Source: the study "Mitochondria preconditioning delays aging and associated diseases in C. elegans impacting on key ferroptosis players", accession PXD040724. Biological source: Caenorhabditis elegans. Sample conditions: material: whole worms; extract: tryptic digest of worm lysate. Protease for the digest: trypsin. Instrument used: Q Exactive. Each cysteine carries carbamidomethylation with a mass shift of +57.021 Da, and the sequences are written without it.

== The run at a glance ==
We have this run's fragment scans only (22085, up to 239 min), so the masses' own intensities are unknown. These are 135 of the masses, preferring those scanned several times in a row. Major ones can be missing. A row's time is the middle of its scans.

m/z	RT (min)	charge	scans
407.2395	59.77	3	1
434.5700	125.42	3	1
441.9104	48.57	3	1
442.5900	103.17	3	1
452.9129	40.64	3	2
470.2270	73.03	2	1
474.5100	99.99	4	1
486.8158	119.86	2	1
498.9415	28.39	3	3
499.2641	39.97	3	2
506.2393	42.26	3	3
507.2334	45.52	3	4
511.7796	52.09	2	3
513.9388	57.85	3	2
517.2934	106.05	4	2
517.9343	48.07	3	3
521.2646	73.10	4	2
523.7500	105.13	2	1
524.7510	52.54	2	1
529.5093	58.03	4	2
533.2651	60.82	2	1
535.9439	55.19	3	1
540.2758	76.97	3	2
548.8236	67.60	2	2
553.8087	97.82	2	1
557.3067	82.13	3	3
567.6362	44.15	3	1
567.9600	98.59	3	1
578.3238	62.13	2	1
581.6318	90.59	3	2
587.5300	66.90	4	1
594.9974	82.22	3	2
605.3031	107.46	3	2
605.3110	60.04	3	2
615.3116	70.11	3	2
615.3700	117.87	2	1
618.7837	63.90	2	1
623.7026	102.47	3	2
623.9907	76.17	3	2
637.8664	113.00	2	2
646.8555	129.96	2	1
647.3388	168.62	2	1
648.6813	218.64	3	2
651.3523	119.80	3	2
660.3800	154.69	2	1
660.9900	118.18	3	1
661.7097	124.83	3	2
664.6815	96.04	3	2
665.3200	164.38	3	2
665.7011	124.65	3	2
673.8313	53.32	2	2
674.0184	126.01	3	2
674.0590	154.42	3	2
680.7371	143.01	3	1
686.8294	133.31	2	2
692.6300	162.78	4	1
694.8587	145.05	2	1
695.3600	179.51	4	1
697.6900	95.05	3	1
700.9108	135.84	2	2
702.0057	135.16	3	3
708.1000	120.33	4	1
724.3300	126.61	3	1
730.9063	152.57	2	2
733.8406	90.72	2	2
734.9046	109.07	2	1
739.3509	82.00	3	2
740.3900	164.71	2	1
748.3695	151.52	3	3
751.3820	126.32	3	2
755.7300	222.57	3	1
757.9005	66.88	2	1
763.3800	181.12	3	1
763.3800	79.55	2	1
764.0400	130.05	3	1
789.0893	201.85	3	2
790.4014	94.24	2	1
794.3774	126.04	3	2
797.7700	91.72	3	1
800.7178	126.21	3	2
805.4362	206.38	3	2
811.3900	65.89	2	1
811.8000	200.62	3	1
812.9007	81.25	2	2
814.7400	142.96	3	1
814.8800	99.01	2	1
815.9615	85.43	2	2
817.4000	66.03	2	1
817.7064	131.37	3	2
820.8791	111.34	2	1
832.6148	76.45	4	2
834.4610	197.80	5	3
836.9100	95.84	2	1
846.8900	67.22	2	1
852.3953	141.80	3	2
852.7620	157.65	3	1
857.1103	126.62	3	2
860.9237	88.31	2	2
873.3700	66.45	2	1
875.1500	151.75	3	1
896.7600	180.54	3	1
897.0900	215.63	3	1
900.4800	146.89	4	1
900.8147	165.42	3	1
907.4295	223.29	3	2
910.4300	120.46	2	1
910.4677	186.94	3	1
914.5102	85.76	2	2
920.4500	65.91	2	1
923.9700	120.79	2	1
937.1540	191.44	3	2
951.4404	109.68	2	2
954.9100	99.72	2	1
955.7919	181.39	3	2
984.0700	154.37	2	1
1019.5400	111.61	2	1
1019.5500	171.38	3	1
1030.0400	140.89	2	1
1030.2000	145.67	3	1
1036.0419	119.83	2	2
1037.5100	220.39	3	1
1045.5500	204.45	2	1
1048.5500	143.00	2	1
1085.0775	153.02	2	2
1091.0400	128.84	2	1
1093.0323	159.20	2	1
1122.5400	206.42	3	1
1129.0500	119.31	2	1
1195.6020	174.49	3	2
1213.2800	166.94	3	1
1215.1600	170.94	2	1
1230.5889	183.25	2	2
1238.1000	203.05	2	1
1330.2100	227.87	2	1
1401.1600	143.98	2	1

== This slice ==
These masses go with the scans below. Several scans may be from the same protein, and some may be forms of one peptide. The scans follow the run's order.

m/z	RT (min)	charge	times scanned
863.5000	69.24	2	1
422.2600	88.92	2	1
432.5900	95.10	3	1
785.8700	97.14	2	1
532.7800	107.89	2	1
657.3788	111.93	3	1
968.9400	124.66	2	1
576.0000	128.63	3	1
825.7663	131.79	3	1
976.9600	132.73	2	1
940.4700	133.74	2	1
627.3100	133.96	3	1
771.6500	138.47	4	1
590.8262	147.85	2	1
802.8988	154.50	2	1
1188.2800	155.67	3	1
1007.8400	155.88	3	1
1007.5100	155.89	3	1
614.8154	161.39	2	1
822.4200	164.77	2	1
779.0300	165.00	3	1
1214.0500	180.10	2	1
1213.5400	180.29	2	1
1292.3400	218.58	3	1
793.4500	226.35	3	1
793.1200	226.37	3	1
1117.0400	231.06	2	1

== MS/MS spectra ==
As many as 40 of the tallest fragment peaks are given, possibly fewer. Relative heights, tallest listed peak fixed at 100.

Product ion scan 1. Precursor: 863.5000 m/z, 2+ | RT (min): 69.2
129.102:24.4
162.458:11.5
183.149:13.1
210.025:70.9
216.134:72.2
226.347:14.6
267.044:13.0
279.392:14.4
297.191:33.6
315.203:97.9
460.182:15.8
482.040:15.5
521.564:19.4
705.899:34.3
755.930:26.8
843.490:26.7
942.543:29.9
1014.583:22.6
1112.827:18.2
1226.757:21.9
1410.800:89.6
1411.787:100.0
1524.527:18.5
Likeliest peptide: SKVDSVVAILEIPEVK
Certainty: possible, 60%
Next best: SKVPANSVVLLQGGVEK as its M+1 isotope (unlikely, 15%)
More than one sequence is compatible with the scan.
Fragment assignments (best match): 129.10 is y1-18, 216.13 is b2, 297.19 is b3-18, 315.20 is b3, 755.93 is y14^2, 1411.79 is y13

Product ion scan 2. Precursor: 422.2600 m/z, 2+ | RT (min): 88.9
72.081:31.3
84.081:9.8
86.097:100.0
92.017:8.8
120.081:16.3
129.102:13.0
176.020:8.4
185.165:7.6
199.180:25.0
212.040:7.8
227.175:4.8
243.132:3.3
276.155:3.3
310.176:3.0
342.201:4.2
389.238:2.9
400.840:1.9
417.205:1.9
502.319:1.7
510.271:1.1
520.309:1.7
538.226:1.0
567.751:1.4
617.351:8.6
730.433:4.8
Likeliest peptide: ILDILEK
Certainty: probable, 90%
Next best: n/a
Fragment assignments: 84.08 is immonium K-17, 86.10 is immonium L/I, 129.10 is y1-18, 199.18 is a2, 227.18 is b2, 243.13 is internal LE, 276.16 is y2, 342.20 is b3, 389.24 is y3, 502.32 is y4, 617.35 is y5, 730.43 is y6

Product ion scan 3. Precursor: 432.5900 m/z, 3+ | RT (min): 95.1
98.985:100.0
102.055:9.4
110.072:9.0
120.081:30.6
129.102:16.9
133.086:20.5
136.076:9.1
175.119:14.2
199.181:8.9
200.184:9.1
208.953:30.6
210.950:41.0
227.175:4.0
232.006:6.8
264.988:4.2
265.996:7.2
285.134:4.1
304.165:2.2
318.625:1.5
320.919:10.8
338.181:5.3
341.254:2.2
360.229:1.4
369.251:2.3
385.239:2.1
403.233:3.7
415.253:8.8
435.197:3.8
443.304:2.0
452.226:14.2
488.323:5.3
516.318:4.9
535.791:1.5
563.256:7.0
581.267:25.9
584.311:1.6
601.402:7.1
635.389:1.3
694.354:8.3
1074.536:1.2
Likeliest peptide: LKVIFLENYR as its M+1 isotope
Certainty: probable, 90%
Next best: n/a
Fragment assignments: 102.06 is immonium E, 120.08 is immonium F, 136.08 is immonium Y, 175.12 is y1, 338.18 is y2, 341.25 is b3, 360.23 is internal VIF, 435.20 is y3-17, 452.23 is y3, 488.32 is internal KVIF, 563.26 is y4-18, 581.27 is y4, 601.40 is b5, 694.35 is y5

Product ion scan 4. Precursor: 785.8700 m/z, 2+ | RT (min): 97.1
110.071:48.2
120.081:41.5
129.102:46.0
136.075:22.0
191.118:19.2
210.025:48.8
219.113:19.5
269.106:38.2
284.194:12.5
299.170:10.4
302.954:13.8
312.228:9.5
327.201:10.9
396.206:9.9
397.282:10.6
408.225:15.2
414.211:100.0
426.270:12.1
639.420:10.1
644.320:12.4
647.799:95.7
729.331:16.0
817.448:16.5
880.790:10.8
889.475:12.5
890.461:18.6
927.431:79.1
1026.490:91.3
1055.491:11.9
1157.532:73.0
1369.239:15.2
Likeliest peptide: IYHMVFEEEFAR
Certainty: confident, 99%
Next best: n/a
Fragment assignments: 110.07 is immonium H, 120.08 is immonium F, 136.08 is immonium Y, 191.12 is internal FA-28, 219.11 is internal FA, 269.11 is internal HM, 396.21 is b6^2, 414.21 is b3, 644.32 is b5, 647.80 is y10^2, 729.33 is y11^2, 927.43 is y7, 1026.49 is y8, 1157.53 is y9

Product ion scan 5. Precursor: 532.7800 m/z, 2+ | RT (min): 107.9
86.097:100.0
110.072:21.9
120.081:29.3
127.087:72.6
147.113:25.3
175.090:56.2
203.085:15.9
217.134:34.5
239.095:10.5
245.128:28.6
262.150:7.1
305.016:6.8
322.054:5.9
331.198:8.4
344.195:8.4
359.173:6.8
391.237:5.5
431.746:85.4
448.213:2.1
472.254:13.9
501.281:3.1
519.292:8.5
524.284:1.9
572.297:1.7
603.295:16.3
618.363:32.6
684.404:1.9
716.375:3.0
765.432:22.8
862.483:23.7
Likeliest peptide: AMPFVQMIK
Certainty: probable, 90%
Next best: n/a
Fragment assignments: 86.10 is immonium L/I, 120.08 is immonium F, 147.11 is y1, 175.09 is a2, 203.09 is b2, 217.13 is internal PF-28, 245.13 is internal PF, 344.20 is internal PFV, 359.17 is internal VQM, 391.24 is y3, 431.75 is y7^2, 472.25 is internal PFVQ, 501.28 is y4-18, 519.29 is y4, 603.30 is internal PFVQM, 618.36 is y5, 716.38 is internal PFVQMI, 765.43 is y6, 862.48 is y7

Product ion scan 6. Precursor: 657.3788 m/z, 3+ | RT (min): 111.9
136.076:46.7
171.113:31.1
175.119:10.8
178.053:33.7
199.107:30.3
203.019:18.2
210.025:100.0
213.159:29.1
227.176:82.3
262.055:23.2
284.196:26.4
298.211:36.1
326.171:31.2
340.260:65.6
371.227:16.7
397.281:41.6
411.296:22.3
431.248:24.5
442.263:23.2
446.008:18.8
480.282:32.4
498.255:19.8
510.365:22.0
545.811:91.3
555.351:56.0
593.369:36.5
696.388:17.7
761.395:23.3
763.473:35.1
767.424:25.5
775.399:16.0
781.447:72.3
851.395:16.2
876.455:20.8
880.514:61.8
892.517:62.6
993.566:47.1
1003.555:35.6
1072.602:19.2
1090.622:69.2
Likeliest peptide: ALKEIPEVPTEAVIYVAK
Certainty: confident, 99%
Next best: n/a
Fragment assignments: 136.08 is immonium Y, 171.11 is internal AV, 199.11 is internal PT, 213.16 is internal VI, 284.20 is internal AVI, 326.17 is internal PEV, 371.23 is internal LKE, 442.26 is b4, 480.28 is y4, 498.26 is internal PTEAV, 545.81 is y10^2, 555.35 is b5, 593.37 is y5, 763.47 is y7, 781.45 is b7, 880.51 is b8, 892.52 is y8, 993.57 is y9, 1072.60 is y10-18, 1090.62 is y10

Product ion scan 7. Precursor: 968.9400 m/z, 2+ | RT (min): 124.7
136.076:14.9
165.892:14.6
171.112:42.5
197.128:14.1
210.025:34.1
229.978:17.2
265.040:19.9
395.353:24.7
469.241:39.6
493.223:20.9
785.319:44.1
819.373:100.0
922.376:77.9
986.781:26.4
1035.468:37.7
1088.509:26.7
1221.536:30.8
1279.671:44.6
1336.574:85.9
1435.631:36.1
Likeliest peptide: GLETTVDWLHEYACSR
Certainty: probable, 90%
Next best: n/a
Fragment assignments: 136.08 is immonium Y, 171.11 is b2, 493.22 is y4, 785.32 is y6, 819.37 is y13^2, 922.38 is y7, 1035.47 is y8, 1221.54 is y9, 1336.57 is y10, 1435.63 is y11

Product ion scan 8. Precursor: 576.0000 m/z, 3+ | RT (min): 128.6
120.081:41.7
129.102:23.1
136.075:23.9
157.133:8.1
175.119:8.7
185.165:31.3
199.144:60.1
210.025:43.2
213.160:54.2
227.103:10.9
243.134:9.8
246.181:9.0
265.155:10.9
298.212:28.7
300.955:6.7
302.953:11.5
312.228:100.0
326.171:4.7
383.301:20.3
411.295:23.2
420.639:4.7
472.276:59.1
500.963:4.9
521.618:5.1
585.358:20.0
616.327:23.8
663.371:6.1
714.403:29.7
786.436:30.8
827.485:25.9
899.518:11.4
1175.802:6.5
Likeliest peptide: SKVDSVVAILEIPEVK
Certainty: probable, 90%
Next best: n/a
Fragment assignments: 129.10 is y1-18, 246.18 is y2, 298.21 is internal AIL, 326.17 is internal PEV, 472.28 is y4, 585.36 is y5, 616.33 is b6, 714.40 is y6, 786.44 is b8, 827.49 is y7, 899.52 is b9

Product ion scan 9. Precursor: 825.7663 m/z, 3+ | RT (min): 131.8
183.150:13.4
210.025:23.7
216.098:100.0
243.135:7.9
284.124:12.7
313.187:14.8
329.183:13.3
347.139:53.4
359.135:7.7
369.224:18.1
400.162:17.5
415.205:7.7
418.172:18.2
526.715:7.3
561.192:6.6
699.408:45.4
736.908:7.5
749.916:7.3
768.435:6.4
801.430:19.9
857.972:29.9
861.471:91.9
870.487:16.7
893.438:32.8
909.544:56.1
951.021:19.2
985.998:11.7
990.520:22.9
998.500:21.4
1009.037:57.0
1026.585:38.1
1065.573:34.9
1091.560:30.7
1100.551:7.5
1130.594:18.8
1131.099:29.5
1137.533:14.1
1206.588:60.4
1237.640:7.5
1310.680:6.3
Likeliest peptide: TNMIDSVIETYNGKPIPAAIEAK
Certainty: probable, 90%
Next best: n/a
Fragment assignments: 216.10 is b2, 329.18 is y3-18, 347.14 is b3, 699.41 is y7, 736.91 is y14^2, 801.43 is y15^2, 857.97 is y16^2, 909.54 is y9, 951.02 is y18^2, 1130.59 is y21^2, 1131.10 is y21^2 M+1
Another precursor seems to contribute: SDGWDTEPFELVEK, 2+, precursor 826.38. Ions: 561.19 is b5, 861.47 is y7, 990.52 is y8, 1091.56 is y9, 1206.59 is y10

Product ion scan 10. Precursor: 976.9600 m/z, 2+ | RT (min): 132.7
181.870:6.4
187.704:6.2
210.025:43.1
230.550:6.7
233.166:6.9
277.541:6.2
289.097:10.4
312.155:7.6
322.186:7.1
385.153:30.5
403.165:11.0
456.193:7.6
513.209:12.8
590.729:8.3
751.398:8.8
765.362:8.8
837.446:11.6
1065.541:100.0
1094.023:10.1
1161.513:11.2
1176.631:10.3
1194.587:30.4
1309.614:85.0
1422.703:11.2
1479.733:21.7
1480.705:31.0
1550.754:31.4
Likeliest peptide: ELCAGIDEPMSESLVFR
Certainty: confident, 99%
Next best: n/a
Fragment assignments: 289.10 is internal CAG, 322.19 is y2, 385.15 is b3-18, 403.17 is b3, 456.19 is b4-18, 513.21 is b5-18, 837.45 is y7, 1065.54 is y9, 1194.59 is y10, 1309.61 is y11, 1422.70 is y12, 1479.73 is y13, 1550.75 is y14

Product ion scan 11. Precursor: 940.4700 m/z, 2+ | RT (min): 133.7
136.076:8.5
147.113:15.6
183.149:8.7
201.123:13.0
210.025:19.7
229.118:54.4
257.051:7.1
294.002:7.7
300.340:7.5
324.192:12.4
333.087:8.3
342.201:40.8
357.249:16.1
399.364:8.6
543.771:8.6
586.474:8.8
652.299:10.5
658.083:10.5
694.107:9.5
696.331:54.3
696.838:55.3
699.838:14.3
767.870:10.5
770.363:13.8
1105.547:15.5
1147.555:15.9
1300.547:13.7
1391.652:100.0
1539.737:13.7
Likeliest peptide: EVLFPFGFHCTGMPIK
Certainty: probable, 90%
Next best: n/a
Fragment assignments: 147.11 is y1, 201.12 is a2, 229.12 is b2, 324.19 is b3-18, 342.20 is b3, 357.25 is y3, 696.33 is y12^2, 696.84 is y12^2 M+1, 1391.65 is y12

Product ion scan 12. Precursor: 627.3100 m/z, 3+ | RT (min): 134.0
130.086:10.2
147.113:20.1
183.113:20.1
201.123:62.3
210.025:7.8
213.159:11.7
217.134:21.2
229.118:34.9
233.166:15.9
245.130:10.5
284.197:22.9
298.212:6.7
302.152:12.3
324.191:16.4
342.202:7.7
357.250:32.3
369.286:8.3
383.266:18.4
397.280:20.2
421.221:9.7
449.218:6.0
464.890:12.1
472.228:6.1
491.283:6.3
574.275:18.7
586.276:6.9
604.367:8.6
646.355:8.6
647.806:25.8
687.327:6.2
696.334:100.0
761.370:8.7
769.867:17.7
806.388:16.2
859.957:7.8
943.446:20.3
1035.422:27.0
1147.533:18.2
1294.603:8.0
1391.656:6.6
The same neutral mass as scan 11, at another charge and at about the same time. Shared peaks include that scan's b2, b3, y1, y3, y12 and y12^2.
Likeliest peptide: EVLFPFGFHCTGMPIK
Certainty: confident, 99%
Next best: n/a
Fragment assignments: 130.09 is y1-17, 147.11 is y1, 201.12 is a2, 213.16 is internal VL, 217.13 is internal FP-28, 229.12 is b2, 245.13 is internal FP, 302.15 is internal PFG, 324.19 is b3-18, 342.20 is b3, 357.25 is y3, 449.22 is internal FPFG, 472.23 is y8^2, 574.28 is y10^2, 586.28 is internal PFGFH, 646.36 is y6, 647.81 is y11^2, 687.33 is y12-18^2, 696.33 is y12^2, 769.87 is y13^2, 806.39 is y7, 943.45 is y8, 1147.53 is y10, 1294.60 is y11, 1391.66 is y12

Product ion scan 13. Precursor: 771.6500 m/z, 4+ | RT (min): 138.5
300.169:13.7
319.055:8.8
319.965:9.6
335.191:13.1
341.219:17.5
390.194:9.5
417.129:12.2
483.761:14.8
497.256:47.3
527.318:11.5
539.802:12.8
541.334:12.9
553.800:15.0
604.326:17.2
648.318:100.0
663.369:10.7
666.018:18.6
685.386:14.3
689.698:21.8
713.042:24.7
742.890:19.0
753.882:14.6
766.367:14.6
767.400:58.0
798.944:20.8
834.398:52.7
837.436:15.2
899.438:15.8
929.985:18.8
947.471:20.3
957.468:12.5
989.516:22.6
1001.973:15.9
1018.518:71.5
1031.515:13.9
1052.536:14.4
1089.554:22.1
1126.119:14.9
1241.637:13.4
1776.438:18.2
Likeliest peptide: ASGKDLIGNHLTYLLFNHAAIWPTDTSK
Certainty: probable, 90%
Next best: n/a
Fragment assignments: 300.17 is internal IW, 335.19 is y3, 497.26 is b10^2, 553.80 is b11^2, 604.33 is b12^2, 648.32 is y6, 685.39 is b7, 713.04 is b20^3, 767.40 is p-17^4, 798.94 is b15^2, 834.40 is y7, 929.99 is y16-18^2, 1018.52 is y9, 1089.55 is y10

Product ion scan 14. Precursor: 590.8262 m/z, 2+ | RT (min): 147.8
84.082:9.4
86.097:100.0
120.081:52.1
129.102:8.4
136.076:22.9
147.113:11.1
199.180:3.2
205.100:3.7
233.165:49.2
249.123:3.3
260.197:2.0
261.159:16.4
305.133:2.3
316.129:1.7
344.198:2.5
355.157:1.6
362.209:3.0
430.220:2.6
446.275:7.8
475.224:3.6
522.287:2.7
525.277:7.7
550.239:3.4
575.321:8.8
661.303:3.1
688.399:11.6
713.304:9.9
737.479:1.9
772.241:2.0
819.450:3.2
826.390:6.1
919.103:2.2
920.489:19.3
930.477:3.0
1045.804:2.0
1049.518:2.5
Likeliest peptide: LFTMIEWIK
Certainty: confident, 99%
Next best: n/a
Fragment assignments: 84.08 is immonium K-17, 86.10 is immonium L/I, 120.08 is immonium F, 129.10 is y1-18, 147.11 is y1, 233.17 is a2, 249.12 is internal FT, 260.20 is y2, 261.16 is b2, 316.13 is internal EW, 344.20 is b3-18, 362.21 is b3, 446.28 is y3, 475.22 is internal TMIE, 525.28 is y8-18^2, 575.32 is y4, 688.40 is y5, 819.45 is y6, 920.49 is y7

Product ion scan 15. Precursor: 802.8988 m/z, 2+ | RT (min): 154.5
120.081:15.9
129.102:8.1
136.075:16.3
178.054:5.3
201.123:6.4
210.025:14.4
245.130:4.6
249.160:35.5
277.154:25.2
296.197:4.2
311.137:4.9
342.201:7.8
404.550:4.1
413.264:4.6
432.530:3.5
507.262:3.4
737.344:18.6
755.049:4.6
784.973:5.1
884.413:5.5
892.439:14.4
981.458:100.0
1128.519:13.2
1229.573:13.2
Likeliest peptide: YLVTFPFPYMNGR
Certainty: confident, 99%
Next best: n/a
Fragment assignments: 120.08 is immonium F, 136.08 is immonium Y, 201.12 is internal VT, 249.16 is a2, 277.15 is b2, 737.34 is y6, 884.41 is y7, 981.46 is y8, 1128.52 is y9, 1229.57 is y10

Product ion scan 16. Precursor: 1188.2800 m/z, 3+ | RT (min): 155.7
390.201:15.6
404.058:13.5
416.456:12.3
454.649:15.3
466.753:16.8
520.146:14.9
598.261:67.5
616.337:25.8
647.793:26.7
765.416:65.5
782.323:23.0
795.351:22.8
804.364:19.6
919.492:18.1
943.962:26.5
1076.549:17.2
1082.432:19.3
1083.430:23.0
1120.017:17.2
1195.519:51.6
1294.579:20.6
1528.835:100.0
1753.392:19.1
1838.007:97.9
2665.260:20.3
Likeliest peptide: HTDEEGIDANIVETTVPLVPMLNFTPNRPTIK as its M+1 isotope
Certainty: possible, 60%
Next best: n/a
Fragment assignments: 598.26 is b11^2, 647.79 is b12^2, 782.32 is b7, 804.36 is b15-18^2, 1082.43 is b10, 1083.43 is b10 M+1, 1195.52 is b11, 1294.58 is b12, 1528.84 is y13, 1838.01 is y16

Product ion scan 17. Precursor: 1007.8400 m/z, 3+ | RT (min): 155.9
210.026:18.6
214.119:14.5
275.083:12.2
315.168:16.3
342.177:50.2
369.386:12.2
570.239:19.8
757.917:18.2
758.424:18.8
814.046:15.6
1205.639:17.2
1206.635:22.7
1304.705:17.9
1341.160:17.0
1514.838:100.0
Likeliest peptide: NVQICNAMFDVDVPIVNGDSVSMVIRK as its M+1 isotope
Certainty: possible, 55%
Next best: NVQICN(deam)AMFDVDVPIVNGDSVSMVIRK (unlikely, 5%)
Deamidation and a 13C precursor both add about 1 Da.
Fragment assignments (best match): 214.12 is b2, 275.08 is internal CN, 342.18 is b3, 757.92 is y14^2, 758.42 is y14^2 M+1, 1205.64 is y11, 1206.64 is y11 M+1, 1304.71 is y12, 1514.84 is y14

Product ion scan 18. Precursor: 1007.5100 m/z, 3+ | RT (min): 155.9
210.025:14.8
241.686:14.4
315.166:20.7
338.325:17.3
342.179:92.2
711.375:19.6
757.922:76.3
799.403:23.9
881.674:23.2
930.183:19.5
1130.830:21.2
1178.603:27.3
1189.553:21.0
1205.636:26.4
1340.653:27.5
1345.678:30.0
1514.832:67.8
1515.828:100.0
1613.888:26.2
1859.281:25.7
Likeliest peptide: NVQICNAMFDVDVPIVNGDSVSMVIRK
Certainty: possible, 60%
Next best: n/a
Fragment assignments: 342.18 is b3, 757.92 is y14^2, 1205.64 is y11, 1514.83 is y14, 1515.83 is y14 M+1, 1613.89 is y15

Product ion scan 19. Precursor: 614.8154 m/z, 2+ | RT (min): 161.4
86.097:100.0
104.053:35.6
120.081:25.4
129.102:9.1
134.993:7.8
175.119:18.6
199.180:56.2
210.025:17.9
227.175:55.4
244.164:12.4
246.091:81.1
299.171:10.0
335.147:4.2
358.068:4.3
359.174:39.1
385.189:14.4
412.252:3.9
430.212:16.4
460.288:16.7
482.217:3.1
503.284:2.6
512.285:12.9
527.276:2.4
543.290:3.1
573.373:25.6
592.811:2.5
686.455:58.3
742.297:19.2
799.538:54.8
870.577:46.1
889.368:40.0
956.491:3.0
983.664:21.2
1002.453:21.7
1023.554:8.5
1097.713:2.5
Likeliest peptide: LLIFEMFCR
Certainty: confident, 99%
Next best: n/a
Fragment assignments: 86.10 is immonium L/I, 104.05 is immonium M, 120.08 is immonium F, 175.12 is y1, 199.18 is a2, 227.18 is b2, 335.15 is y2, 482.22 is y3, 503.28 is internal LIFE, 742.30 is y5, 889.37 is y6, 1002.45 is y7

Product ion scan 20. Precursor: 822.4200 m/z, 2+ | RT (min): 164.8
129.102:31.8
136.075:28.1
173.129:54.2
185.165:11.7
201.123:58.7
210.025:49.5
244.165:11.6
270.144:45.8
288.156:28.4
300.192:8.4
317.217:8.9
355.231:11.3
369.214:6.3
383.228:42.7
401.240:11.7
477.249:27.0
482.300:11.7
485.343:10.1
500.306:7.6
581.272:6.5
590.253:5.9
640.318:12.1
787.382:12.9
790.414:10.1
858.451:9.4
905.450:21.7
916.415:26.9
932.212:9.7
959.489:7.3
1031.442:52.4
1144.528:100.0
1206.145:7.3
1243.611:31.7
Likeliest peptide: SLSLVLDEFYCGLK
Certainty: confident, 99%
Next best: n/a
Fragment assignments: 129.10 is y1-18, 136.08 is immonium Y, 173.13 is a2, 201.12 is b2, 270.14 is b3-18, 288.16 is b3, 300.19 is y3-17, 317.22 is y3, 383.23 is b4-18, 401.24 is b4, 477.25 is y4, 482.30 is b5-18, 500.31 is b5, 640.32 is y5, 787.38 is y6, 916.42 is y7, 1031.44 is y8, 1144.53 is y9, 1243.61 is y10

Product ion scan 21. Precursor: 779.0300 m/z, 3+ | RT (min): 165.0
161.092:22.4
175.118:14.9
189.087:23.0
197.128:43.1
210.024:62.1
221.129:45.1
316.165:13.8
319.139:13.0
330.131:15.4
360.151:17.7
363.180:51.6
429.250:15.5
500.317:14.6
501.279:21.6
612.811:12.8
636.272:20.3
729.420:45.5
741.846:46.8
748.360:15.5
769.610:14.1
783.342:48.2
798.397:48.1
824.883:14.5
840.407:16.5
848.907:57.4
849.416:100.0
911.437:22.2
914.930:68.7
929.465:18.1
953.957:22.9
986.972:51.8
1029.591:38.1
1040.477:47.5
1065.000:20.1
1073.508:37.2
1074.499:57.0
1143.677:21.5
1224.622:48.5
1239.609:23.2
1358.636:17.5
Likeliest peptide: STGNFMTLEEAIEKFSADGMR as its M+1 isotope
Certainty: confident, 98%
Next best: n/a
Fragment assignments: 161.09 is a2, 175.12 is y1, 189.09 is b2, 319.14 is internal GNF, 330.13 is internal EEA, 360.15 is b4, 363.18 is y3, 612.81 is y11^2, 636.27 is y6, 741.85 is y13^2, 783.34 is y7, 798.40 is y14^2, 840.41 is y15-17^2, 848.91 is y15^2, 849.42 is y15^2 M+1, 911.44 is y8, 1040.48 is y9, 1065.00 is y19-17^2, 1073.51 is y19^2, 1224.62 is y11

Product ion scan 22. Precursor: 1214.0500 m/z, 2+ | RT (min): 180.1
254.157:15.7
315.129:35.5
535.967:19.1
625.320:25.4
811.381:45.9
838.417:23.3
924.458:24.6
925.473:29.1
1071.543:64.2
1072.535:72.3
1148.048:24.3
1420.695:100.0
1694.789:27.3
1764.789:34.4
Likeliest peptide: ADQMTDASWSYVFLGEIYDSK as its M+1 isotope
Certainty: probable, 90%
Next best: n/a
Fragment assignments: 315.13 is b3, 625.32 is y5, 811.38 is y7, 924.46 is y8, 1071.54 is y9, 1420.70 is y12

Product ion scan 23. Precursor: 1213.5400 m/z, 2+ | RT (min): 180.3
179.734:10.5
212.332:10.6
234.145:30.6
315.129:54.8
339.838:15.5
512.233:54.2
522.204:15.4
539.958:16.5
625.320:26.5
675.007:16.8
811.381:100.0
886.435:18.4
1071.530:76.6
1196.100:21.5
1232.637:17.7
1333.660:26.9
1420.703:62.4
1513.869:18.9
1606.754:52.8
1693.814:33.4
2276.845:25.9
Likeliest peptide: ADQMTDASWSYVFLGEIYDSK
Certainty: confident, 99%
Next best: n/a
Fragment assignments: 234.15 is y2, 315.13 is b3, 512.23 is y4, 625.32 is y5, 811.38 is y7, 1071.53 is y9, 1333.66 is y11, 1420.70 is y12, 1606.75 is y13, 1693.81 is y14

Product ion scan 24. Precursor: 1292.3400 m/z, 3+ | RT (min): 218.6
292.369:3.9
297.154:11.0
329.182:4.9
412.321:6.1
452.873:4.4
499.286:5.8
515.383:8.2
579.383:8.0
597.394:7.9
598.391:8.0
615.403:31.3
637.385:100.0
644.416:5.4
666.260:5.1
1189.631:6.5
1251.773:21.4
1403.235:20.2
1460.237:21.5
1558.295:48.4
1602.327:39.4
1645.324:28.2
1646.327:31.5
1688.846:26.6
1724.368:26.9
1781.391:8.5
Likeliest peptide: GVSALASSSPVDQTSILNENIDFIMNALDLDRVTIR
Certainty: possible, 60%
Next best: n/a
Fragment assignments: 297.15 is b4-18, 499.29 is b6, 644.42 is y5, 1460.24 is y25^2, 1558.30 is y27^2, 1645.32 is y29^2, 1688.85 is y30^2, 1724.37 is y31^2

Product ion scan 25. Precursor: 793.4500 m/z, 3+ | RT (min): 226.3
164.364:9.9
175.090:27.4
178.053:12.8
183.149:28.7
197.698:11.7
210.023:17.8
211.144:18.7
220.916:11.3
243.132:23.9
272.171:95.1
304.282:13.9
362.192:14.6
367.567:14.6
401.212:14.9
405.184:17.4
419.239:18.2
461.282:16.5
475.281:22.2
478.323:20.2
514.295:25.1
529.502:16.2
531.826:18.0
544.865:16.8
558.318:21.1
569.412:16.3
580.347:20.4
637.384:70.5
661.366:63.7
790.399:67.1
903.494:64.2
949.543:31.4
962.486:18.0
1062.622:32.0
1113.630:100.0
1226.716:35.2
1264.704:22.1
Likeliest peptide: MAPFLDLHLIIPLLEFIEPR as its M+1 isotope
Certainty: probable, 90%
Next best: n/a
Fragment assignments: 175.09 is a2, 183.15 is internal IP-28, 211.14 is internal IP, 243.13 is internal LE, 272.17 is y2, 401.21 is y3, 514.30 is y4, 661.37 is y5, 790.40 is y6, 903.49 is y7, 1113.63 is y9, 1226.72 is y10, 1264.70 is b11

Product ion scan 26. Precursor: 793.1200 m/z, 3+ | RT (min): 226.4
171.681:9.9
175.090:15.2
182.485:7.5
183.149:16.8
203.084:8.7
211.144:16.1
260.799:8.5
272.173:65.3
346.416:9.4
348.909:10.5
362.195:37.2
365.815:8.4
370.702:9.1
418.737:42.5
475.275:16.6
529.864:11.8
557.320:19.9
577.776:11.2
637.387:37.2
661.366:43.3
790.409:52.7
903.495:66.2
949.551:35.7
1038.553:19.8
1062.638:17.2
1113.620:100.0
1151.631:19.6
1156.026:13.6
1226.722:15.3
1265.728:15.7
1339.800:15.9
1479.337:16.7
Likeliest peptide: MAPFLDLHLIIPLLEFIEPR
Certainty: probable, 90%
Next best: n/a
Fragment assignments: 175.09 is a2, 183.15 is internal IP-28, 203.08 is b2, 211.14 is internal IP, 272.17 is y2, 557.32 is y9^2, 661.37 is y5, 790.41 is y6, 903.50 is y7, 1038.55 is b9, 1113.62 is y9, 1151.63 is b10, 1226.72 is y10, 1339.80 is y11

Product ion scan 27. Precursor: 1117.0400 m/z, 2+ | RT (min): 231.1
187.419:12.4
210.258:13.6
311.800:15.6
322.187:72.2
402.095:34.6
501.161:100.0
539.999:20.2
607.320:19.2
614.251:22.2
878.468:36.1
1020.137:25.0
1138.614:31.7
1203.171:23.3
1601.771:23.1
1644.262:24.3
Likeliest peptide: CEEVLSNDFFLTAVLGDFR as its M+1 isotope
Certainty: probable, 90%
Next best: n/a
Fragment assignments: 322.19 is y2, 607.32 is y5, 878.47 is y8, 1138.61 is y10, 1601.77 is y14

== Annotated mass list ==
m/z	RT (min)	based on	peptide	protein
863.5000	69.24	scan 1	SKVDSVVAILEIPEVK (uncertain)	eif-3.E, if the peptide is right
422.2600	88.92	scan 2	ILDILEK	lars-1
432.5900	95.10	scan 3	LKVIFLENYR as its M+1 isotope	-
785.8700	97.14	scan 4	IYHMVFEEEFAR	eif-3.I
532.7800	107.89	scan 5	AMPFVQMIK	lars-1
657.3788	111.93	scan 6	ALKEIPEVPTEAVIYVAK	lars-1
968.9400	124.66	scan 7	GLETTVDWLHEYACSR	lars-1
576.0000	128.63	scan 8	SKVDSVVAILEIPEVK	eif-3.E
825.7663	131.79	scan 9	TNMIDSVIETYNGKPIPAAIEAK	eif-3.E
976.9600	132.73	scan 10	ELCAGIDEPMSESLVFR	lars-1
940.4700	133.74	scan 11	EVLFPFGFHCTGMPIK	lars-1
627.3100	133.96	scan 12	EVLFPFGFHCTGMPIK	lars-1
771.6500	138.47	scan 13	ASGKDLIGNHLTYLLFNHAAIWPTDTSK	lars-1
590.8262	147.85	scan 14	LFTMIEWIK	lars-1
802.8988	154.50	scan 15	YLVTFPFPYMNGR	lars-1
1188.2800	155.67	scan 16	HTDEEGIDANIVETTVPLVPMLNFTPNRPTIK as its M+1 isotope (uncertain)	lars-1, if the peptide is right
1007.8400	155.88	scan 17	NVQICNAMFDVDVPIVNGDSVSMVIRK as its M+1 isotope (uncertain)	lars-1, if the peptide is right
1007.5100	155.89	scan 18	NVQICNAMFDVDVPIVNGDSVSMVIRK (uncertain)	lars-1, if the peptide is right
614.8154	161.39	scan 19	LLIFEMFCR	eif-3.E
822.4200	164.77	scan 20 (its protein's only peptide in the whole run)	SLSLVLDEFYCGLK	gop-2 (rests on one peptide)
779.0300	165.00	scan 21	STGNFMTLEEAIEKFSADGMR as its M+1 isotope	lars-1
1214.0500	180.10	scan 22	ADQMTDASWSYVFLGEIYDSK as its M+1 isotope	lars-1
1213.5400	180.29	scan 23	ADQMTDASWSYVFLGEIYDSK	lars-1
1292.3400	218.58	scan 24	GVSALASSSPVDQTSILNENIDFIMNALDLDRVTIR (uncertain)	lars-1, if the peptide is right
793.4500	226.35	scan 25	MAPFLDLHLIIPLLEFIEPR as its M+1 isotope	eif-3.E
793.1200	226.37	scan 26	MAPFLDLHLIIPLLEFIEPR	eif-3.E
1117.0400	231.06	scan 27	CEEVLSNDFFLTAVLGDFR as its M+1 isotope	eif-3.E

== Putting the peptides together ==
- Scans 2, 5, 6, 7, 10, 11, 12, 13, 14, 15, 21, 22 and 23: 11 peptides of Leucine--tRNA ligase (lars-1, Q09996). These scans cover residues 43-55, 80-95, 561-576, 628-648, 674-701, 722-742, 769-777, 840-856, 929-946, 955-961 and 993-1001 of its 1186 residues. Scans 16, 17, 18 and 24 may belong here too.
- Scans 8, 9, 19, 25, 26 and 27: 5 peptides of Eukaryotic translation initiation factor 3 subunit E (eif-3.E, O61820). These scans cover residues 10-29, 48-70, 83-98, 313-331 and 336-344 of its 432 residues. Scan 1 may belong here too.